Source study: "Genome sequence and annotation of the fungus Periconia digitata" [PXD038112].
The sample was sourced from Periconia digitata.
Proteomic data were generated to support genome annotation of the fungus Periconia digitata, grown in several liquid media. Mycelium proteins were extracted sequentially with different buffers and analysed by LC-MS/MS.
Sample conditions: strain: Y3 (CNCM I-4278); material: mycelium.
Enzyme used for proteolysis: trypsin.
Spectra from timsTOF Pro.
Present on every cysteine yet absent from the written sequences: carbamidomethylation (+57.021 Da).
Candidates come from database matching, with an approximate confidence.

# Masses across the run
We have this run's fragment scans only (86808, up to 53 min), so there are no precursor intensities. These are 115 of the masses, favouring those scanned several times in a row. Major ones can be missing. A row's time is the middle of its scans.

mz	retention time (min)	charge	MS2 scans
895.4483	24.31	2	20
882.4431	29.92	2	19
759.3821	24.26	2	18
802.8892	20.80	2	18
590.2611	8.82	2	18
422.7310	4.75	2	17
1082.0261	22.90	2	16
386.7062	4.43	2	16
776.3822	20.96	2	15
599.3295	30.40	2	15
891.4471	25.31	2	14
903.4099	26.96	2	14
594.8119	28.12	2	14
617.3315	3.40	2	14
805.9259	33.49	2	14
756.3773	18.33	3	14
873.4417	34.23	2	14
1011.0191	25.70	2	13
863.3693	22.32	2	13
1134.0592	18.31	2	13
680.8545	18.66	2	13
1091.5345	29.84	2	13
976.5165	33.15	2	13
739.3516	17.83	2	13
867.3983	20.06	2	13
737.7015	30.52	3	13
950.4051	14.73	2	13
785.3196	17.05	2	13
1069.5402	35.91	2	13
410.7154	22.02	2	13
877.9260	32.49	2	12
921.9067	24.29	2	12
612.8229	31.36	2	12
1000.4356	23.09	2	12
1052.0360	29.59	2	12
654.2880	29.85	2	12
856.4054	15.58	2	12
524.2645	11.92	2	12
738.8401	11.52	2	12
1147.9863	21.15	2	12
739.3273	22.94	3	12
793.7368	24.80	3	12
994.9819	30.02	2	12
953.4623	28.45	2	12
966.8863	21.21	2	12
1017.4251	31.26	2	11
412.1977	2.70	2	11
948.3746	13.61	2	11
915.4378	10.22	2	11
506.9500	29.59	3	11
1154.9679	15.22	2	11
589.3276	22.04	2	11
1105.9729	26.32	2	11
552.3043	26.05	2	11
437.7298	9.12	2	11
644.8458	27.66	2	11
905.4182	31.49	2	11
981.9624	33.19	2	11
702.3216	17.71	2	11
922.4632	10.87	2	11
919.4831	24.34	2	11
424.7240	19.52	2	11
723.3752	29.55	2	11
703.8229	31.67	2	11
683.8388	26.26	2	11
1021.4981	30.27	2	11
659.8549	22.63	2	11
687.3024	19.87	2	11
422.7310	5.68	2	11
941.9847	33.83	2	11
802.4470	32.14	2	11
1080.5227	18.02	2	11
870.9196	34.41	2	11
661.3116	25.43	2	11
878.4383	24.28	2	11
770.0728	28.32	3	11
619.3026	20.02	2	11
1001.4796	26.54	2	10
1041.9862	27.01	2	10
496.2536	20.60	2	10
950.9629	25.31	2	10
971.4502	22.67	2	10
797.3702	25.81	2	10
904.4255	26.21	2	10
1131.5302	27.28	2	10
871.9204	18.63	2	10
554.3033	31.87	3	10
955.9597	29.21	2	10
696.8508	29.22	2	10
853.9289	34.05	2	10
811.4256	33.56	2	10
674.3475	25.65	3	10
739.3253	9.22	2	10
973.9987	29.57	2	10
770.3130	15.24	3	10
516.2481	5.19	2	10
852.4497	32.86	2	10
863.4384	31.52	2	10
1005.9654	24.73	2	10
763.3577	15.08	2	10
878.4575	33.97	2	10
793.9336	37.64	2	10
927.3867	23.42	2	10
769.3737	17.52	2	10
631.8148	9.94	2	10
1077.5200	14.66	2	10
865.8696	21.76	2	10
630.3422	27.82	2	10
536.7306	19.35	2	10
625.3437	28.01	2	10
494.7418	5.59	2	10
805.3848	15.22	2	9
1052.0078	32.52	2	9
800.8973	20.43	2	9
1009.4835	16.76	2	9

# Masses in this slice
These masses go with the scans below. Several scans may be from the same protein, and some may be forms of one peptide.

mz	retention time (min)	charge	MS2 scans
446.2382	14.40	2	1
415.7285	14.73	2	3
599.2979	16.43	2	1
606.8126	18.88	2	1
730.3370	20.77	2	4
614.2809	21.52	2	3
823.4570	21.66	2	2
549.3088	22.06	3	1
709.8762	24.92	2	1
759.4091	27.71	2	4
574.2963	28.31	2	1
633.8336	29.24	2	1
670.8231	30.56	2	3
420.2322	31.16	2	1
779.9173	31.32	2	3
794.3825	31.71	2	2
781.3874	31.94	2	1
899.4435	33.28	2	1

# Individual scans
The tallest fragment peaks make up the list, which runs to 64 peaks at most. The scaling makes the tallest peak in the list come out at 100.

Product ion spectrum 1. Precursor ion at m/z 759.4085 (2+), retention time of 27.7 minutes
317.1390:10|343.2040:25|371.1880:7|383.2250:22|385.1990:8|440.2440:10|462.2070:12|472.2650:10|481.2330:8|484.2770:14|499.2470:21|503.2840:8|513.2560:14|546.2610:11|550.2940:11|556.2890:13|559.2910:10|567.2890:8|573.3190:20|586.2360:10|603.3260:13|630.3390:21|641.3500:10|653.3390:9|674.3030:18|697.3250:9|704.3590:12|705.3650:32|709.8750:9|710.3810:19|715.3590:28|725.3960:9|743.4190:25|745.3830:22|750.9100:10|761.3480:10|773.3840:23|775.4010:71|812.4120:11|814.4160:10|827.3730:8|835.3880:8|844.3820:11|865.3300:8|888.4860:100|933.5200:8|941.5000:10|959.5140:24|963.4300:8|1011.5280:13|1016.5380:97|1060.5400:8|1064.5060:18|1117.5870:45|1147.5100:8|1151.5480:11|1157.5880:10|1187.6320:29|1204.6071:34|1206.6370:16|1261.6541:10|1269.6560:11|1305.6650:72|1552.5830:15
Fragment assignments: 472.2650 [y4], 573.3190 [y5 +T], 704.3590 [y6 +M], 775.4010 [y7 +A], 888.4860 [y8 +I], 959.5140 [y9 +A], 1016.5380 [y10 +G], 1117.5870 [y11 +T], 559.2910 [y11^2], 1204.6071 [y12 +S], 1305.6650 [y13 +T], 653.3390 [y13^2], 709.8750 [y14^2 +I], 630.3390 [b7], 743.4190 [b8 +I], 556.2890 [y5-NH3], 941.5000 [y9-H2O], 550.2940 [y11-H2O^2], 383.2250 [b4-H2O], 484.2770 [b5-H2O], 1157.5880 [b12-H2O], 750.9100 [p-NH3^2]
Rank 1: VITSTGAIAMTEVPK (confidence 0.99)

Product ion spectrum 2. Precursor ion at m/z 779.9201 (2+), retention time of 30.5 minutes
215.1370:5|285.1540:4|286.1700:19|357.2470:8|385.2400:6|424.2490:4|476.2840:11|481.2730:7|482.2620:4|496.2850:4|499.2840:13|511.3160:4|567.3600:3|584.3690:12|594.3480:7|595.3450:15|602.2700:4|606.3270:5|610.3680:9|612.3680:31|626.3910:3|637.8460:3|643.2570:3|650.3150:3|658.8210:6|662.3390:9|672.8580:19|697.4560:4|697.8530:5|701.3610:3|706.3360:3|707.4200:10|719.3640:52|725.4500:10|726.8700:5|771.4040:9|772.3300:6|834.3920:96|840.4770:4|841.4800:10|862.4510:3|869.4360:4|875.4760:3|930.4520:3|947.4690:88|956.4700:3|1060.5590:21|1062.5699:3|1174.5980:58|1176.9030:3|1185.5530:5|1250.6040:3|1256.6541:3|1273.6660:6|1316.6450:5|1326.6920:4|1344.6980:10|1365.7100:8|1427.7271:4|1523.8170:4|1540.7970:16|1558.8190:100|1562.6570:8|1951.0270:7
Fragment assignments: 476.2840 [y4], 662.3390 [y6 +GE], 719.3640 [y7 +G], 834.3920 [y8 +D], 947.4690 [y9 +I], 1060.5590 [y10 +L], 1174.5980 [y11 +N], 1273.6660 [y12 +V], 1344.6980 [y13 +A], 672.8580 [y13^2], 215.1370 [b2 +TI], 286.1700 [b3 +A], 385.2400 [b4 +V], 499.2840 [b5 +N], 612.3680 [b6 +L], 725.4500 [b7 +I], 840.4770 [b8 +D], 701.3610 [y7-H2O], 930.4520 [y9-NH3], 1256.6541 [y12-NH3], 1326.6920 [y13-H2O], 481.2730 [b5-H2O], 482.2620 [b5-NH3], 594.3480 [b6-H2O], 595.3450 [b6-NH3], 357.2470 [a4], 584.3690 [a6], 697.4560 [a7], 771.4040 [p-NH3^2], 285.1540 [internal AVN]
Rank 1: TIAVNLIDGGETTVR (confidence 0.99)

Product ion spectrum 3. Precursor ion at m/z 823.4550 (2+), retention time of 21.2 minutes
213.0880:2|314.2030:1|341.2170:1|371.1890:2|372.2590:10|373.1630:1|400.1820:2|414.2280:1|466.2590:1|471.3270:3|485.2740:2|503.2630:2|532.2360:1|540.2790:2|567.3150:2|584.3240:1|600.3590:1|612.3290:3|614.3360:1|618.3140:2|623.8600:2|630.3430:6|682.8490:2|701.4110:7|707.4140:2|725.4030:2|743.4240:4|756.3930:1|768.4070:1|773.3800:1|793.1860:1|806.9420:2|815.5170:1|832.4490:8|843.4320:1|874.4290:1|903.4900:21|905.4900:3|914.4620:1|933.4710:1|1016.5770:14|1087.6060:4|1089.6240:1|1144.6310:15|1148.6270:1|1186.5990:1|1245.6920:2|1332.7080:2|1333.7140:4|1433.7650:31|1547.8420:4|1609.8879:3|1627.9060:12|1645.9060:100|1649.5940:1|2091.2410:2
Relative to scan 1, this peptide measures about 128.09 Da heavier. Recurring here: scan 1's b7 and b8. Shifted by that mass: that scan's y4 to 600.3590 (y5 here), y5 to 701.4110 (y6 here), y6 to 832.4490 (y7 here), y7 to 903.4900 (y8 here), y8 to 1016.5770 (y9 here).
Fragment assignments: 372.2590 [y3 +PKK], 471.3270 [y4 +V], 600.3590 [y5 +E], 701.4110 [y6 +T], 832.4490 [y7 +M], 903.4900 [y8 +A], 1016.5770 [y9 +I], 1087.6060 [y10 +A], 1144.6310 [y11 +G], 1245.6920 [y12 +T], 1332.7080 [y13 +S], 1433.7650 [y14 +T], 314.2030 [b3 +VIT], 630.3430 [b7], 743.4240 [b8 +I], 614.3360 [y12-H2O^2], 612.3290 [b7-H2O], 725.4030 [b8-H2O], 1645.9060 [p]
Rank 1: VITSTGAIAMTEVPKK (confidence 0.99)

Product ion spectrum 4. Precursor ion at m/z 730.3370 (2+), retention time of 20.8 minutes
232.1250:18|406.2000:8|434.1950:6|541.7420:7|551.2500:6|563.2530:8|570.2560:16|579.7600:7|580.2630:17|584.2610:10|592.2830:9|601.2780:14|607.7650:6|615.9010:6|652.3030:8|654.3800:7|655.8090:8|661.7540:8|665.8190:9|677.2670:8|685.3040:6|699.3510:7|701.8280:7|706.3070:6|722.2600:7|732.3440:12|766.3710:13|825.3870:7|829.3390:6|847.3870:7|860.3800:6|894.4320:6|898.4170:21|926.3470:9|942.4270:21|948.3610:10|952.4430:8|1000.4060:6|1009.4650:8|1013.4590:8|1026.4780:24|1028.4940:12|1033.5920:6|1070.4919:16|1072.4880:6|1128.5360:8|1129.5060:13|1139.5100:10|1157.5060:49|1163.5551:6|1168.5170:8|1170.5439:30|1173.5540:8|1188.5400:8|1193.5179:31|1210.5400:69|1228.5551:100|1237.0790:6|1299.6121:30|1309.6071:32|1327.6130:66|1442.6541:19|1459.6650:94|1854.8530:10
Fragment assignments: 232.1250 [y2 +VN], 898.4170 [y8], 1026.4780 [y9 +Q], 1173.5540 [y10 +F], 701.8280 [y13^2 +TGA], 434.1950 [b5], 1157.5060 [b11], 1228.5551 [b12 +A], 1327.6130 [b13 +V], 766.3710 [y7-NH3], 1009.4650 [y9-NH3], 926.3470 [b9-NH3], 1139.5100 [b11-H2O], 570.2560 [b11-H2O^2], 1210.5400 [b12-H2O], 1309.6071 [b13-H2O], 655.8090 [b13-NH3^2], 1299.6121 [a13], 1459.6650 [p]
Rank 1: GTGAFQDEHTIAVN (confidence 0.99)

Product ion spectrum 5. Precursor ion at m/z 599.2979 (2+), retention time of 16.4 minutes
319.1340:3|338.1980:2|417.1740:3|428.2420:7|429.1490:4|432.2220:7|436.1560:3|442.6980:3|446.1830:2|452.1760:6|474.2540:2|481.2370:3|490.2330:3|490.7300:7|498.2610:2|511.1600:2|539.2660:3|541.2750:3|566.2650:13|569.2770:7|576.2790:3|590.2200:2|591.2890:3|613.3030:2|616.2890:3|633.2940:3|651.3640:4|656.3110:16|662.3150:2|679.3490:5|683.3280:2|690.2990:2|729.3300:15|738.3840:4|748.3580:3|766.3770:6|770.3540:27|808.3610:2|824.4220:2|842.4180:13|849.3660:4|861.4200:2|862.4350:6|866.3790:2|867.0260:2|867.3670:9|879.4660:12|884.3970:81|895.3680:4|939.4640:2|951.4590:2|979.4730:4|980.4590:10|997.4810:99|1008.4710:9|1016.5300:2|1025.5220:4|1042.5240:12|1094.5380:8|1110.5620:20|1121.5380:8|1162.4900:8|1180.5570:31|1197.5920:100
Fragment assignments: 319.1340 [y2 +YH], 432.2220 [y3 +L], 569.2770 [y4 +H], 656.3110 [y5 +S], 770.3540 [y6 +N], 884.3970 [y7 +N], 442.6980 [y7^2], 997.4810 [y8 +L], 1110.5620 [y9 +L], 428.2420 [b4], 766.3770 [b7 +NSH], 879.4660 [b8 +L], 1042.5240 [b9 +Y], 866.3790 [y7-H2O], 867.3670 [y7-NH3], 979.4730 [y8-H2O], 980.4590 [y8-NH3], 490.2330 [y8-H2O^2], 490.7300 [y8-NH3^2], 748.3580 [b7-H2O], 862.4350 [b8-NH3], 738.3840 [a7], 1197.5920 [p]
Rank 1: SLLNNSHLYH (confidence 0.99)

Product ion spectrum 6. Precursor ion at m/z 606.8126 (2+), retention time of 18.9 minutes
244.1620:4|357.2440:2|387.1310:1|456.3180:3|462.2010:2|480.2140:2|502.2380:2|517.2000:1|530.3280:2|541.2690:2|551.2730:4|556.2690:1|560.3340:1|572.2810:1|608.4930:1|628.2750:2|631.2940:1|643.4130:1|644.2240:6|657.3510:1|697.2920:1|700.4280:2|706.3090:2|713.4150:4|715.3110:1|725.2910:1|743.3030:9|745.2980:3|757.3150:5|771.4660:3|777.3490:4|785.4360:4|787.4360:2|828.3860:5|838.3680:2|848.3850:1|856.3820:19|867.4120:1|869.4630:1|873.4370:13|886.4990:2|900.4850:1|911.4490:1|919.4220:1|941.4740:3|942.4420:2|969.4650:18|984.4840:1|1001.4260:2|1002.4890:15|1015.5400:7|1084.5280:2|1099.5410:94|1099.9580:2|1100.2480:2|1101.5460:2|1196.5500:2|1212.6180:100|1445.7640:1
Fragment assignments: 873.4370 [y8], 1002.4890 [y9 +E], 1099.5410 [y10 +P], 984.4840 [y9-H2O], 541.2690 [y10-H2O^2], 1212.6180 [p]
Rank 1: IPEGQISEPSR (confidence 0.30); none of these (confidence 0.70)
Likely interfering peptide: EAHAAPEAAANPEAVIEK (3+, m/z 606.63): 777.3490 [b8], 785.4360 [y7], 848.3850 [b9], 919.4220 [b10]

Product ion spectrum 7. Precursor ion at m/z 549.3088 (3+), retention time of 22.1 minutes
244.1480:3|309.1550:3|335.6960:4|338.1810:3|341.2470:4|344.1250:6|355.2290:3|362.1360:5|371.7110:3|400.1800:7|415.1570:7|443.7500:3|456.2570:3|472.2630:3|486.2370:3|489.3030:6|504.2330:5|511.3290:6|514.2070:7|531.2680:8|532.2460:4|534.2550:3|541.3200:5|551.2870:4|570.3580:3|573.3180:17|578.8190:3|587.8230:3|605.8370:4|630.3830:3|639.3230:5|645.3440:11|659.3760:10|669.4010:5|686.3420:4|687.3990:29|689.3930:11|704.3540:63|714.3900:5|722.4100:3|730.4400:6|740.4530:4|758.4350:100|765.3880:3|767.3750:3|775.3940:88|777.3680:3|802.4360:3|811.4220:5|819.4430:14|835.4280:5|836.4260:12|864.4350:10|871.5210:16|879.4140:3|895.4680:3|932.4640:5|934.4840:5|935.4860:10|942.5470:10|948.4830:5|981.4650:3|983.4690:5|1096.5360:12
Compared with scan 1, this peptide measures about 128.10 Da heavier. The peaks in common include that scan's y4, y5, y6 and y7. Moved by the same mass: scan 1's b7 to 758.4350 (b8 here), b8 to 871.5210 (b9 here).
Fragment assignments: 472.2630 [y4], 573.3180 [y5 +T], 704.3540 [y6 +M], 775.3940 [y7 +A], 341.2470 [b3 +KVI], 630.3830 [b6 +TST], 687.3990 [b7 +G], 758.4350 [b8 +A], 871.5210 [b9 +I], 942.5470 [b10 +A], 587.8230 [b12^2 +MT], 686.3420 [y6-H2O], 511.3290 [b5-H2O], 335.6960 [b7-NH3^2], 578.8190 [b12-H2O^2], 730.4400 [a8], 344.1250 [internal MTE-H2O], 362.1360 [internal MTE]
Rank 1: KVITSTGAIAMTEVPK (confidence 0.90)

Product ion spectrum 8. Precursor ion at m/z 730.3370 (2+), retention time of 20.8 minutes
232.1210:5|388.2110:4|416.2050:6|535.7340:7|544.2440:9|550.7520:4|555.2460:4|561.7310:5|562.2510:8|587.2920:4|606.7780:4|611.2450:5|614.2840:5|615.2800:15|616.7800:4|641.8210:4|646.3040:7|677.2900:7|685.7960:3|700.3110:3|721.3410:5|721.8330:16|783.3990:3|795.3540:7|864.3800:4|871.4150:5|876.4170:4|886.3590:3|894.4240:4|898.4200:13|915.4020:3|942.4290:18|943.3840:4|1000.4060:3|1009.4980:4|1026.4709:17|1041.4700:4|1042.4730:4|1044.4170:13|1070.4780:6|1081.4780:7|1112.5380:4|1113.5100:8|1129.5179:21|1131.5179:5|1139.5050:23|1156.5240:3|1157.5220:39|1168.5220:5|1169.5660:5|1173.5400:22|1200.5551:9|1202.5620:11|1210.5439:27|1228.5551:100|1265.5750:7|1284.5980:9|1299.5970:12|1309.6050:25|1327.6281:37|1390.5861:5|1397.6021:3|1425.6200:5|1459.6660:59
Same precursor as scan 4 and at about the same time. Shared peaks include scan 4's b11, b12, b13, y8, y9 and y10.
Fragment assignments: 783.3990 [y7], 898.4200 [y8 +D], 1026.4709 [y9 +Q], 1173.5400 [y10 +F], 587.2920 [y10^2], 562.2510 [b6], 677.2900 [b7 +D], 943.3840 [b9 +EH], 1157.5220 [b11 +TI], 1228.5551 [b12 +A], 1327.6281 [b13 +V], 1156.5240 [y10-NH3], 614.2840 [y11-NH3^2], 1284.5980 [y12-NH3], 544.2440 [b6-H2O], 1139.5050 [b11-H2O], 1210.5439 [b12-H2O], 1309.6050 [b13-H2O], 1129.5179 [a11], 1200.5551 [a12], 721.3410 [p-H2O^2], 721.8330 [p-NH3^2]
Rank 1: GTGAFQDEHTIAVN (confidence 0.99)

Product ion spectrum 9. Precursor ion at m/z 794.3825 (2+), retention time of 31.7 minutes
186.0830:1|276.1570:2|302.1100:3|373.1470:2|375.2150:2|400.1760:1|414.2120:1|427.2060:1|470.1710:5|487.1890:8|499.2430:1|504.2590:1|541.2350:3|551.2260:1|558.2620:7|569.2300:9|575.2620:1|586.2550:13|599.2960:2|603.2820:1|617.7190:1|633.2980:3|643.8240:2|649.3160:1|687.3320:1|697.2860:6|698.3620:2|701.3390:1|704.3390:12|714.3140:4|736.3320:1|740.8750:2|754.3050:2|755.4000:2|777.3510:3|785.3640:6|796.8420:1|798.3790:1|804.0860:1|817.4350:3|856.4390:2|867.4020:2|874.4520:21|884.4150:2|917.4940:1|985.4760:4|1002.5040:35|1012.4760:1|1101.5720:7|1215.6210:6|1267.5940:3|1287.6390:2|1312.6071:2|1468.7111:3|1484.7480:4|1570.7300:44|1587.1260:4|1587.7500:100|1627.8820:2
Fragment assignments: 276.1570 [y2 +EK], 375.2150 [y3 +V], 504.2590 [y4 +E], 633.2980 [y5 +E], 704.3390 [y6 +A], 817.4350 [y7 +L], 874.4520 [y8 +G], 1002.5040 [y9 +Q], 1101.5720 [y10 +V], 1215.6210 [y11 +N], 643.8240 [y12^2 +A], 701.3390 [y13^2 +D], 302.1100 [b2 +WD], 373.1470 [b3 +A], 487.1890 [b4 +N], 586.2550 [b5 +V], 714.3140 [b6 +Q], 884.4150 [b8 +GL], 1312.6071 [b12], 856.4390 [y8-H2O], 985.4760 [y9-NH3], 599.2960 [y11-H2O^2], 470.1710 [b4-NH3], 569.2300 [b5-NH3], 697.2860 [b6-NH3], 754.3050 [b7-NH3], 867.4020 [b8-NH3], 558.2620 [a5], 785.3640 [p-H2O^2], 1587.7500 [p], 400.1760 [internal DANV]
Rank 1: WDANVQGLAEEVEK (confidence 0.99)

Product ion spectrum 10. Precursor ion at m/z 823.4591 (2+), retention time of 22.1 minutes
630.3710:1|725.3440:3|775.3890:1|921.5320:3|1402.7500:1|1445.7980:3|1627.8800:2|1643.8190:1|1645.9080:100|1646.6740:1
Fragment assignments: 775.3890 [y7], 630.3710 [b6], 1402.7500 [b14]
Rank 1: KVITSTGAIAMTEVPK (confidence 0.60); none of these (confidence 0.40)

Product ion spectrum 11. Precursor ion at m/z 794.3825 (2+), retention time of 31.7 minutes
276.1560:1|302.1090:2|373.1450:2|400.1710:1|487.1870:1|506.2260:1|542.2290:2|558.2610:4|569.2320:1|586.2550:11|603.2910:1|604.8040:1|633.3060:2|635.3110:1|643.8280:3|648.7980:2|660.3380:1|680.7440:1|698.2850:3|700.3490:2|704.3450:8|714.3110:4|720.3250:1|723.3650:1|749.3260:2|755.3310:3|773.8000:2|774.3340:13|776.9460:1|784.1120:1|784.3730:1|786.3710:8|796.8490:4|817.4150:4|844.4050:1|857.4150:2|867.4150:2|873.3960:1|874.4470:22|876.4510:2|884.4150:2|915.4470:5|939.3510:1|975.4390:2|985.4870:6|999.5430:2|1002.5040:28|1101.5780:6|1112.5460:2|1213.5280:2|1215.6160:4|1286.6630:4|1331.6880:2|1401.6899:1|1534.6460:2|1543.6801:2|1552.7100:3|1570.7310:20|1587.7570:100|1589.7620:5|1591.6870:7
Same precursor as scan 9 and at about the same time. The peaks in common include scan 9's y2, y5, y6, y8, y9, y10, y11 and y12^2.
Fragment assignments: 276.1560 [y2 +EK], 633.3060 [y5 +EEV], 704.3450 [y6 +A], 817.4150 [y7 +L], 874.4470 [y8 +G], 1002.5040 [y9 +Q], 1101.5780 [y10 +V], 1215.6160 [y11 +N], 1286.6630 [y12 +A], 643.8280 [y12^2], 1401.6899 [y13 +D], 302.1090 [b2 +WD], 373.1450 [b3 +A], 487.1870 [b4 +N], 586.2550 [b5 +V], 714.3110 [b6 +Q], 884.4150 [b8 +GL], 1213.5280 [b11 +AEE], 857.4150 [y8-NH3], 985.4870 [y9-NH3], 635.3110 [y12-NH3^2], 569.2320 [b5-NH3], 867.4150 [b8-NH3], 558.2610 [a5], 1587.7570 [p]
Rank 1: WDANVQGLAEEVEK (confidence 0.99)

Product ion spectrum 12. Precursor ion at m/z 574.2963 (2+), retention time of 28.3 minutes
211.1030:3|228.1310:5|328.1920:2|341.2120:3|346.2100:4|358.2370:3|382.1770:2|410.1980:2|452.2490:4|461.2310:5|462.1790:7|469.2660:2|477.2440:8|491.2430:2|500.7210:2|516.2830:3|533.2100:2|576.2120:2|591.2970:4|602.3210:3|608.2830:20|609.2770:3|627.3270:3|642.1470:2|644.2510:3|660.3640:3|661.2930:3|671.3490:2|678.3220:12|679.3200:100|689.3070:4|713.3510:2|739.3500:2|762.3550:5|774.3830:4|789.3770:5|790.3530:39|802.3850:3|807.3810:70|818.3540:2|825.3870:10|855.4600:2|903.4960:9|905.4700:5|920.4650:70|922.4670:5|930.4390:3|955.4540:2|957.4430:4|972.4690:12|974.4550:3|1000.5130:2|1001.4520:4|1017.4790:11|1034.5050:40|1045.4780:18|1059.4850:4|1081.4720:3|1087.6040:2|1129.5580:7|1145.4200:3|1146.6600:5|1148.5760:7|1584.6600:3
Fragment assignments: 346.2100 [y3 +QAK], 477.2440 [y4 +M], 608.2830 [y5 +M], 679.3200 [y6 +A], 807.3810 [y7 +Q], 920.4650 [y8 +L], 1034.5050 [y9 +N], 228.1310 [b2 +IN], 341.2120 [b3 +L], 469.2660 [b4 +Q], 671.3490 [b6 +AM], 802.3850 [b7 +M], 930.4390 [b8 +Q], 328.1920 [y3-H2O], 790.3530 [y7-NH3], 1017.4790 [y9-NH3], 211.1030 [b2-NH3], 452.2490 [b4-NH3], 462.1790 [internal QAMM]
Rank 1: INLQAMMQAK (confidence 0.99)

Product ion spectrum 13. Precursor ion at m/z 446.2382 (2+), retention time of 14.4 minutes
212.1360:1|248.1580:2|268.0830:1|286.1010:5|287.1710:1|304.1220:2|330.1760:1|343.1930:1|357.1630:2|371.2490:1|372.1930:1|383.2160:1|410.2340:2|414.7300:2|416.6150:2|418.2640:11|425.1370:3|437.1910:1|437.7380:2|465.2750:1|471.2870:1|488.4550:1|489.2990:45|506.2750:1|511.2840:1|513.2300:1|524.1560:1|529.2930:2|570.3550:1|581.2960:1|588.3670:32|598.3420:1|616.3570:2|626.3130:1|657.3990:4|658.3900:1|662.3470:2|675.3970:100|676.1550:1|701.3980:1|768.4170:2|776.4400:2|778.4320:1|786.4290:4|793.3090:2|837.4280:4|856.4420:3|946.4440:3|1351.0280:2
Fragment assignments: 248.1580 [y2 +TK], 418.2640 [y4 +GL], 489.2990 [y5 +A], 588.3670 [y6 +V], 675.3970 [y7 +S], 776.4400 [y8 +T], 471.2870 [y5-H2O], 570.3550 [y6-H2O], 286.1010 [b3-H2O], 513.2300 [b6-H2O], 626.3130 [b7-H2O], 343.1930 [internal AGLT]
Rank 1: DTSVAGLTK (confidence 0.99)

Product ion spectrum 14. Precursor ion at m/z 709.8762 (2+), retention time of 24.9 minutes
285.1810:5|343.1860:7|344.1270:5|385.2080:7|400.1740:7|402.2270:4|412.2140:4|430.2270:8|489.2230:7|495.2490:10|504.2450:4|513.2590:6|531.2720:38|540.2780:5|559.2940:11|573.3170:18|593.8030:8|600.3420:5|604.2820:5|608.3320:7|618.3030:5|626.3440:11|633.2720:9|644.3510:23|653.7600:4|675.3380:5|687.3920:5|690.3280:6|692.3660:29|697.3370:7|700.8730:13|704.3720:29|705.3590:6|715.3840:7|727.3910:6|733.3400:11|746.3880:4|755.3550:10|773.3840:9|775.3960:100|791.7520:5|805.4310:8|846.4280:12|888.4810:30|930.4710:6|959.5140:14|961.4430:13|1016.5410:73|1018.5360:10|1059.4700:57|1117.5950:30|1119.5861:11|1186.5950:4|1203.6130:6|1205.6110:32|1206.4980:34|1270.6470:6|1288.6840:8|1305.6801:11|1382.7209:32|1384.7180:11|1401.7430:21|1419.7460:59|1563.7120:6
Against scan 1, the neutral mass is about 99.06 Da lighter. Recurring here: that scan's y6, y7, y8, y9, y10, y11, y11^2 and y13. Shifted by that mass: that scan's b7 to 531.2720 (b6 here), b8 to 644.3510 (b7 here).
Fragment assignments: 573.3170 [y5], 704.3720 [y6 +M], 775.3960 [y7 +A], 888.4810 [y8 +I], 959.5140 [y9 +A], 1016.5410 [y10 +G], 1117.5950 [y11 +T], 559.2940 [y11^2], 1305.6801 [y13 +TS], 531.2720 [b6], 644.3510 [b7 +I], 715.3840 [b8 +A], 846.4280 [b9 +M], 1186.5950 [y12-H2O], 593.8030 [y12-H2O^2], 385.2080 [b4-H2O], 513.2590 [b6-H2O], 626.3440 [b7-H2O], 700.8730 [p-H2O^2]
Rank 1: ITSTGAIAMTEVPK (confidence 0.99)

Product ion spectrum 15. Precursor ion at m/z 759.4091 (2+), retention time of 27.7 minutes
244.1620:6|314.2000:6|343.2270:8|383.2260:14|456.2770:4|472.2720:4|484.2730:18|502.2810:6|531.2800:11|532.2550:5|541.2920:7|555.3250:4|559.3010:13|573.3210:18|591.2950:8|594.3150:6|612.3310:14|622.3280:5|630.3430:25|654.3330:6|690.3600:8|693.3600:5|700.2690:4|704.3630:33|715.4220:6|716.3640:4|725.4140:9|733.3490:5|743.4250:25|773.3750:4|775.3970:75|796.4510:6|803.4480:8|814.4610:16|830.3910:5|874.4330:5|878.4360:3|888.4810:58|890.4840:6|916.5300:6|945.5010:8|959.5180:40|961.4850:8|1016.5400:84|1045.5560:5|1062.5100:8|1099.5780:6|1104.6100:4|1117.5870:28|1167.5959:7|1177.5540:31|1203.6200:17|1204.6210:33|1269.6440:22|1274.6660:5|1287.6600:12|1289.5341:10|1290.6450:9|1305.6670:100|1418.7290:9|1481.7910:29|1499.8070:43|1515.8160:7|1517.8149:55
The same precursor as scan 1 and at about the same time. Recurring here: scan 1's y6, y7, y8, y9, y10, y11, y12 and y13.
Fragment assignments: 244.1620 [y2 +PK], 472.2720 [y4 +EV], 573.3210 [y5 +T], 704.3630 [y6 +M], 775.3970 [y7 +A], 888.4810 [y8 +I], 959.5180 [y9 +A], 1016.5400 [y10 +G], 1117.5870 [y11 +T], 1204.6210 [y12 +S], 1305.6670 [y13 +T], 502.2810 [b5], 559.3010 [b6 +G], 630.3430 [b7 +A], 743.4250 [b8 +I], 814.4610 [b9 +A], 945.5010 [b10 +M], 1274.6660 [b13 +TEV], 1099.5780 [y11-H2O], 1287.6600 [y13-H2O], 383.2260 [b4-H2O], 484.2730 [b5-H2O], 541.2920 [b6-H2O], 612.3310 [b7-H2O], 725.4140 [b8-H2O], 796.4510 [b9-H2O], 1517.8149 [p]
Rank 1: VITSTGAIAMTEVPK (confidence 0.99)

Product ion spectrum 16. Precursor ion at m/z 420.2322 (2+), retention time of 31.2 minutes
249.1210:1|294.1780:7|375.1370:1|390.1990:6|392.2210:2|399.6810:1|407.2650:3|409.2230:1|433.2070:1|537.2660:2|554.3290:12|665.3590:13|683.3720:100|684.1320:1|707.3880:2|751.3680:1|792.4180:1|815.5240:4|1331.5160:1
Fragment assignments: 294.1780 [y2 +FK], 407.2650 [y3 +L], 554.3290 [y4 +F], 683.3720 [y5 +E], 433.2070 [b4], 665.3590 [y5-H2O], 390.1990 [internal EFL], 537.2660 [internal EFLF]
Rank 1: GVEFLFK (confidence 0.99)

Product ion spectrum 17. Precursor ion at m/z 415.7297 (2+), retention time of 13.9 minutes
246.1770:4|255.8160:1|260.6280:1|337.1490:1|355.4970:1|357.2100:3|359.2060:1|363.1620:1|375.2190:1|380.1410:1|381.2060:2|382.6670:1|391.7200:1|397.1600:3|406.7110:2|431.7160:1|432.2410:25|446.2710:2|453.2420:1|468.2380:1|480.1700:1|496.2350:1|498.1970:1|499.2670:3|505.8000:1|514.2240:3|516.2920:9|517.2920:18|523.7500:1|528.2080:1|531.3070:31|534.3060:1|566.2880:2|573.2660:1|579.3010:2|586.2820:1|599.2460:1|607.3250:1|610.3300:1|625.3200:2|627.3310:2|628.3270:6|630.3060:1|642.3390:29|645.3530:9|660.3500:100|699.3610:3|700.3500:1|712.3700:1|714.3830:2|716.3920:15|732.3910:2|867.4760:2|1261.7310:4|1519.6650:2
Fragment assignments: 246.1770 [y2 +VK], 375.2190 [y3 +E], 432.2410 [y4 +G], 531.3070 [y5 +V], 660.3500 [y6 +E], 357.2100 [y3-H2O], 642.3390 [y6-H2O], 381.2060 [b4-H2O]
Rank 1: GIEVGEVK (confidence 0.99)

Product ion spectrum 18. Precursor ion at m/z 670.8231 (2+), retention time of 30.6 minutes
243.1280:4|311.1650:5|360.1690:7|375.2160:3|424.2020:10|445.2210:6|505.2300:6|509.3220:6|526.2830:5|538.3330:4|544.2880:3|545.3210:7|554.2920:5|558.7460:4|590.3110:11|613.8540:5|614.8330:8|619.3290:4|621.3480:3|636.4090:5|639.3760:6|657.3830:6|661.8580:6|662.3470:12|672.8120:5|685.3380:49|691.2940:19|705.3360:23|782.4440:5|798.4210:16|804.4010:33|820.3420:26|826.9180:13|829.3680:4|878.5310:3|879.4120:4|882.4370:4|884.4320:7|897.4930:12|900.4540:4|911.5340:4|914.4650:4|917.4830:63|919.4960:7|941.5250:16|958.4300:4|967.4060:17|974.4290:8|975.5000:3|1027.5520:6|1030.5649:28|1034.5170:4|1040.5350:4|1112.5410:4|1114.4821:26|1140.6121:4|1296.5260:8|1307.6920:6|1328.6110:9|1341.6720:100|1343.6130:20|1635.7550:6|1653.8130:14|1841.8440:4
Fragment assignments: 505.2300 [y5], 691.2940 [y7 +GE], 820.3420 [y8 +E], 967.4060 [y9 +F], 1114.4821 [y10 +F]
Rank 1: LIFFEGEGSGER (confidence 0.90)
Likely interfering peptide: NPVILVDACAIR (2+, m/z 670.86): 636.4090 [b6], 705.3360 [y6], 804.4010 [y7], 917.4830 [y8], 1030.5649 [y9]

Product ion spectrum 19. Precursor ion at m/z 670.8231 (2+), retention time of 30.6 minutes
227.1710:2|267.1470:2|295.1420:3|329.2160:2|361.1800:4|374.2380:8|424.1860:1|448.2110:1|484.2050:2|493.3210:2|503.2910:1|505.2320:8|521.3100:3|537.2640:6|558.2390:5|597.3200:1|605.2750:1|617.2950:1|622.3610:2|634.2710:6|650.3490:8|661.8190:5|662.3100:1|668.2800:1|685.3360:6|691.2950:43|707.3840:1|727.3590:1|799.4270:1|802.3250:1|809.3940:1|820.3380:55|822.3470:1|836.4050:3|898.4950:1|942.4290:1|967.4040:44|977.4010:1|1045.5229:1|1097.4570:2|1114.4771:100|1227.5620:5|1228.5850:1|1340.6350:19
Same precursor as scan 18 and at about the same time. Recurring here: scan 18's y5, y7, y8, y9 and y10.
Fragment assignments: 361.1800 [y3 +GER], 448.2110 [y4 +S], 505.2320 [y5 +G], 634.2710 [y6 +E], 691.2950 [y7 +G], 820.3380 [y8 +E], 967.4040 [y9 +F], 484.2050 [y9^2], 1114.4771 [y10 +F], 1227.5620 [y11 +I], 227.1710 [b2 +LI], 374.2380 [b3 +F], 521.3100 [b4 +F], 650.3490 [b5 +E], 707.3840 [b6 +G], 836.4050 [b7 +E], 802.3250 [y8-H2O], 1097.4570 [y10-NH3], 605.2750 [y11-H2O^2], 503.2910 [b4-H2O], 661.8190 [p-H2O^2], 662.3100 [p-NH3^2], 1340.6350 [p], 267.1470 [internal FF-CO], 295.1420 [internal FF], 424.1860 [internal FFE], 537.2640 [internal IFFE]
Rank 1: LIFFEGEGSGER (confidence 0.99)

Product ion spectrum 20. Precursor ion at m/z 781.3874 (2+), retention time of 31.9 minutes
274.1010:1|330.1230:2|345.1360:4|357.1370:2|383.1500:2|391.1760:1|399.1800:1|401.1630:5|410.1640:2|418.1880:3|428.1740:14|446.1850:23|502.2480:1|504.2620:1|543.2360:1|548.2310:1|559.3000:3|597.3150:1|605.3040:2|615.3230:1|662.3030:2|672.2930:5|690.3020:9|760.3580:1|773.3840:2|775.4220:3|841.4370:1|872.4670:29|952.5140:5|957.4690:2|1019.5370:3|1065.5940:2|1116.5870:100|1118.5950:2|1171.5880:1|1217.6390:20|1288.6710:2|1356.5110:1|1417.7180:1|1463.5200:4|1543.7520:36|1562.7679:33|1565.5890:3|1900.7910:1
Fragment assignments: 391.1760 [y3 +DEK], 504.2620 [y4 +I], 605.3040 [y5 +T], 775.4220 [y7 +GL], 872.4670 [y8 +P], 1019.5370 [y9 +F], 1116.5870 [y10 +P], 1217.6390 [y11 +T], 1288.6710 [y12 +A], 1417.7180 [y13 +E], 274.1010 [b3 +GSE], 345.1360 [b4 +A], 446.1850 [b5 +T], 543.2360 [b6 +P], 690.3020 [b7 +F], 957.4690 [b10 +PGL], 1171.5880 [b12 +TI], 428.1740 [b5-H2O], 672.2930 [b7-H2O], 418.1880 [a5]
Rank 1: GSEATPFPGLTIDEK (confidence 0.99)

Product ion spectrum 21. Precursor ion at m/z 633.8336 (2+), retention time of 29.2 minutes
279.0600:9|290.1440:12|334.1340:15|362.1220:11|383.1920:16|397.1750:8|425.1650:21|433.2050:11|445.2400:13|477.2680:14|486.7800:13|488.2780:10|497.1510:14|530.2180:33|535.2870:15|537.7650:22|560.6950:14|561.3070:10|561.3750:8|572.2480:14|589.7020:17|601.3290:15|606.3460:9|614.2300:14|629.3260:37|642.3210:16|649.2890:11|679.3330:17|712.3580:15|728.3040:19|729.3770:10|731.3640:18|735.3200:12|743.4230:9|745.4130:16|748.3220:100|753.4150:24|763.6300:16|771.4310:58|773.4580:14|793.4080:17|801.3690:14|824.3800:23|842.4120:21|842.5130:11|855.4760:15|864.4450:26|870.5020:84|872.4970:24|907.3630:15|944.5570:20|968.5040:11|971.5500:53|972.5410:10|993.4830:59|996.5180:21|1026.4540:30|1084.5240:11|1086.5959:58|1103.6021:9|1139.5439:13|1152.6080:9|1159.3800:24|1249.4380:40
Fragment assignments: no ion series assigned
Rank 1: no peptide assigned

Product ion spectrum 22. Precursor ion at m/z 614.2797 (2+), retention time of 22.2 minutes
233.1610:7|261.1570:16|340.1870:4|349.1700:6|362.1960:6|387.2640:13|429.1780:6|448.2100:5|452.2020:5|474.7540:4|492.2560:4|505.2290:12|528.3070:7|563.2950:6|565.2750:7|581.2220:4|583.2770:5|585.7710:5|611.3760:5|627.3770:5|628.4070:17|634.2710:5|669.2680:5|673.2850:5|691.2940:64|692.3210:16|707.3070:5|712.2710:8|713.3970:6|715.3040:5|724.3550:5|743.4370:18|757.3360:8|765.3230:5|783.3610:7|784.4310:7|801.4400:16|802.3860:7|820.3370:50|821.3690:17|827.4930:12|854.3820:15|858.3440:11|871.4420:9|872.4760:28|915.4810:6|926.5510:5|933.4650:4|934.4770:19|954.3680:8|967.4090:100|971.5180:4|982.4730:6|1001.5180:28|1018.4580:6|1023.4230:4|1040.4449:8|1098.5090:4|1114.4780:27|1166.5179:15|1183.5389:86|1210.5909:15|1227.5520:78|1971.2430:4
Relative to scan 18, the neutral mass is about 113.09 Da lighter. Recurring here: that scan's y5, y7, y8, y9 and y10.
Fragment assignments: 448.2100 [y4], 505.2290 [y5 +G], 634.2710 [y6 +E], 691.2940 [y7 +G], 820.3370 [y8 +E], 967.4090 [y9 +F], 1114.4780 [y10 +F], 261.1570 [b2 +IF], 673.2850 [y7-H2O], 233.1610 [a2], 1227.5520 [p]
Rank 1: IFFEGEGSGER (confidence 0.99)

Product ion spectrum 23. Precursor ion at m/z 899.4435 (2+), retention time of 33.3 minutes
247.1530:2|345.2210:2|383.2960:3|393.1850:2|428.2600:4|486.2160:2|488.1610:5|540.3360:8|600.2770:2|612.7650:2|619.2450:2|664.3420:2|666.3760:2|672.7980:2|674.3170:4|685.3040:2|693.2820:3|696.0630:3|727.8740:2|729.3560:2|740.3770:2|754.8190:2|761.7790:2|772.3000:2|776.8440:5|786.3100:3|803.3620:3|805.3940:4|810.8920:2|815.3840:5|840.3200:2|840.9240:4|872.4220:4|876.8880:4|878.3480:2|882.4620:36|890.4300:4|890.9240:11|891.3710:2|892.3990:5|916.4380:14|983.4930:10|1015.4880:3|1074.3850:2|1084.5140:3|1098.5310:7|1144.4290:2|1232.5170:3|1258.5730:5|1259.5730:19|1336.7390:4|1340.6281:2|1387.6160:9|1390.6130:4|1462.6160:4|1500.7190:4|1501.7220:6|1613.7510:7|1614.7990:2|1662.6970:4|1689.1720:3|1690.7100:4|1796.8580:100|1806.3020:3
Fragment assignments: 345.2210 [y3 +VAR], 882.4620 [y8], 983.4930 [y9 +T], 1098.5310 [y10 +D], 1258.5730 [y11 +C], 1387.6160 [y12 +E], 1500.7190 [y13 +L], 1613.7510 [y14 +I], 540.3360 [b5], 815.3840 [b7 +CD], 916.4380 [b8 +T], 1340.6281 [b12], 685.3040 [y12-H2O^2], 890.4300 [p-H2O^2], 890.9240 [p-NH3^2], 1501.7220 [y13 isotope]
Rank 1: IAILECDTPPDDLVAR (confidence 0.99)

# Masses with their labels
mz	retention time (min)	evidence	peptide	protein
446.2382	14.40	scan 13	DTSVAGLTK	Dihydrolipoyl dehydrogenase (A0A9W4XRK9)
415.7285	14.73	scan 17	GIEVGEVK	Dihydrolipoyl dehydrogenase (A0A9W4XRK9)
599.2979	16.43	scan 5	SLLNNSHLYH	Dihydrolipoyl dehydrogenase (A0A9W4XRK9)
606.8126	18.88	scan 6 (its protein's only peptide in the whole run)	IPEGQISEPSR (only a guess)	Nucleoside phosphorylase domain-containing protein (A0A9W4XRC7), if the peptide is right (rests on one peptide)
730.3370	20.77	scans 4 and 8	GTGAFQDEHTIAVN	Dihydrolipoyl dehydrogenase (A0A9W4XRK9)
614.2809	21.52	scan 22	IFFEGEGSGER	COP9 signalosome complex subunit 4 (A0A9W4XLB5)
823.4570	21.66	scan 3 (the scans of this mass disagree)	VITSTGAIAMTEVPKK	Dihydrolipoyl dehydrogenase (A0A9W4XRK9)
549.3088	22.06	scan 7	KVITSTGAIAMTEVPK	Dihydrolipoyl dehydrogenase (A0A9W4XRK9)
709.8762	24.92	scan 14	ITSTGAIAMTEVPK	Dihydrolipoyl dehydrogenase (A0A9W4XRK9)
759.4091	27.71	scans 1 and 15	VITSTGAIAMTEVPK	Dihydrolipoyl dehydrogenase (A0A9W4XRK9)
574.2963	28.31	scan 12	INLQAMMQAK	Dihydrolipoyl dehydrogenase (A0A9W4XRK9)
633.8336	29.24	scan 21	no label	-
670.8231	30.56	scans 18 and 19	LIFFEGEGSGER	COP9 signalosome complex subunit 4 (A0A9W4XLB5)
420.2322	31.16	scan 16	GVEFLFK	Dihydrolipoyl dehydrogenase (A0A9W4XRK9)
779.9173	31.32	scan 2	TIAVNLIDGGETTVR	Dihydrolipoyl dehydrogenase (A0A9W4XRK9)
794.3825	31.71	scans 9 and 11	WDANVQGLAEEVEK	COP9 signalosome complex subunit 4 (A0A9W4XLB5)
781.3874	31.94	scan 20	GSEATPFPGLTIDEK	Dihydrolipoyl dehydrogenase (A0A9W4XRK9)
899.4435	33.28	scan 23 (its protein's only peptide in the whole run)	IAILECDTPPDDLVAR	Glutamine amidotransferase domain-containing protein (A0A9W4U5L2) (rests on one peptide)

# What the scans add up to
- Scans 1, 2, 3, 4, 5, 7, 8, 12, 13, 14, 15, 16, 17 and 20: 12 peptides of Dihydrolipoyl dehydrogenase (PDIGIT_LOCUS8031, A0A9W4XRK9). These scans cover residues 94-103, 113-146, 155-178 and 187-218 of its 510 residues. Scan 10 may belong here too.
- Scans 9, 11, 18, 19 and 22: 3 peptides of COP9 signalosome complex subunit 4 (PDIGIT_LOCUS2306, A0A9W4XLB5). These scans cover residues 358-369 and 385-398 of its 470 residues.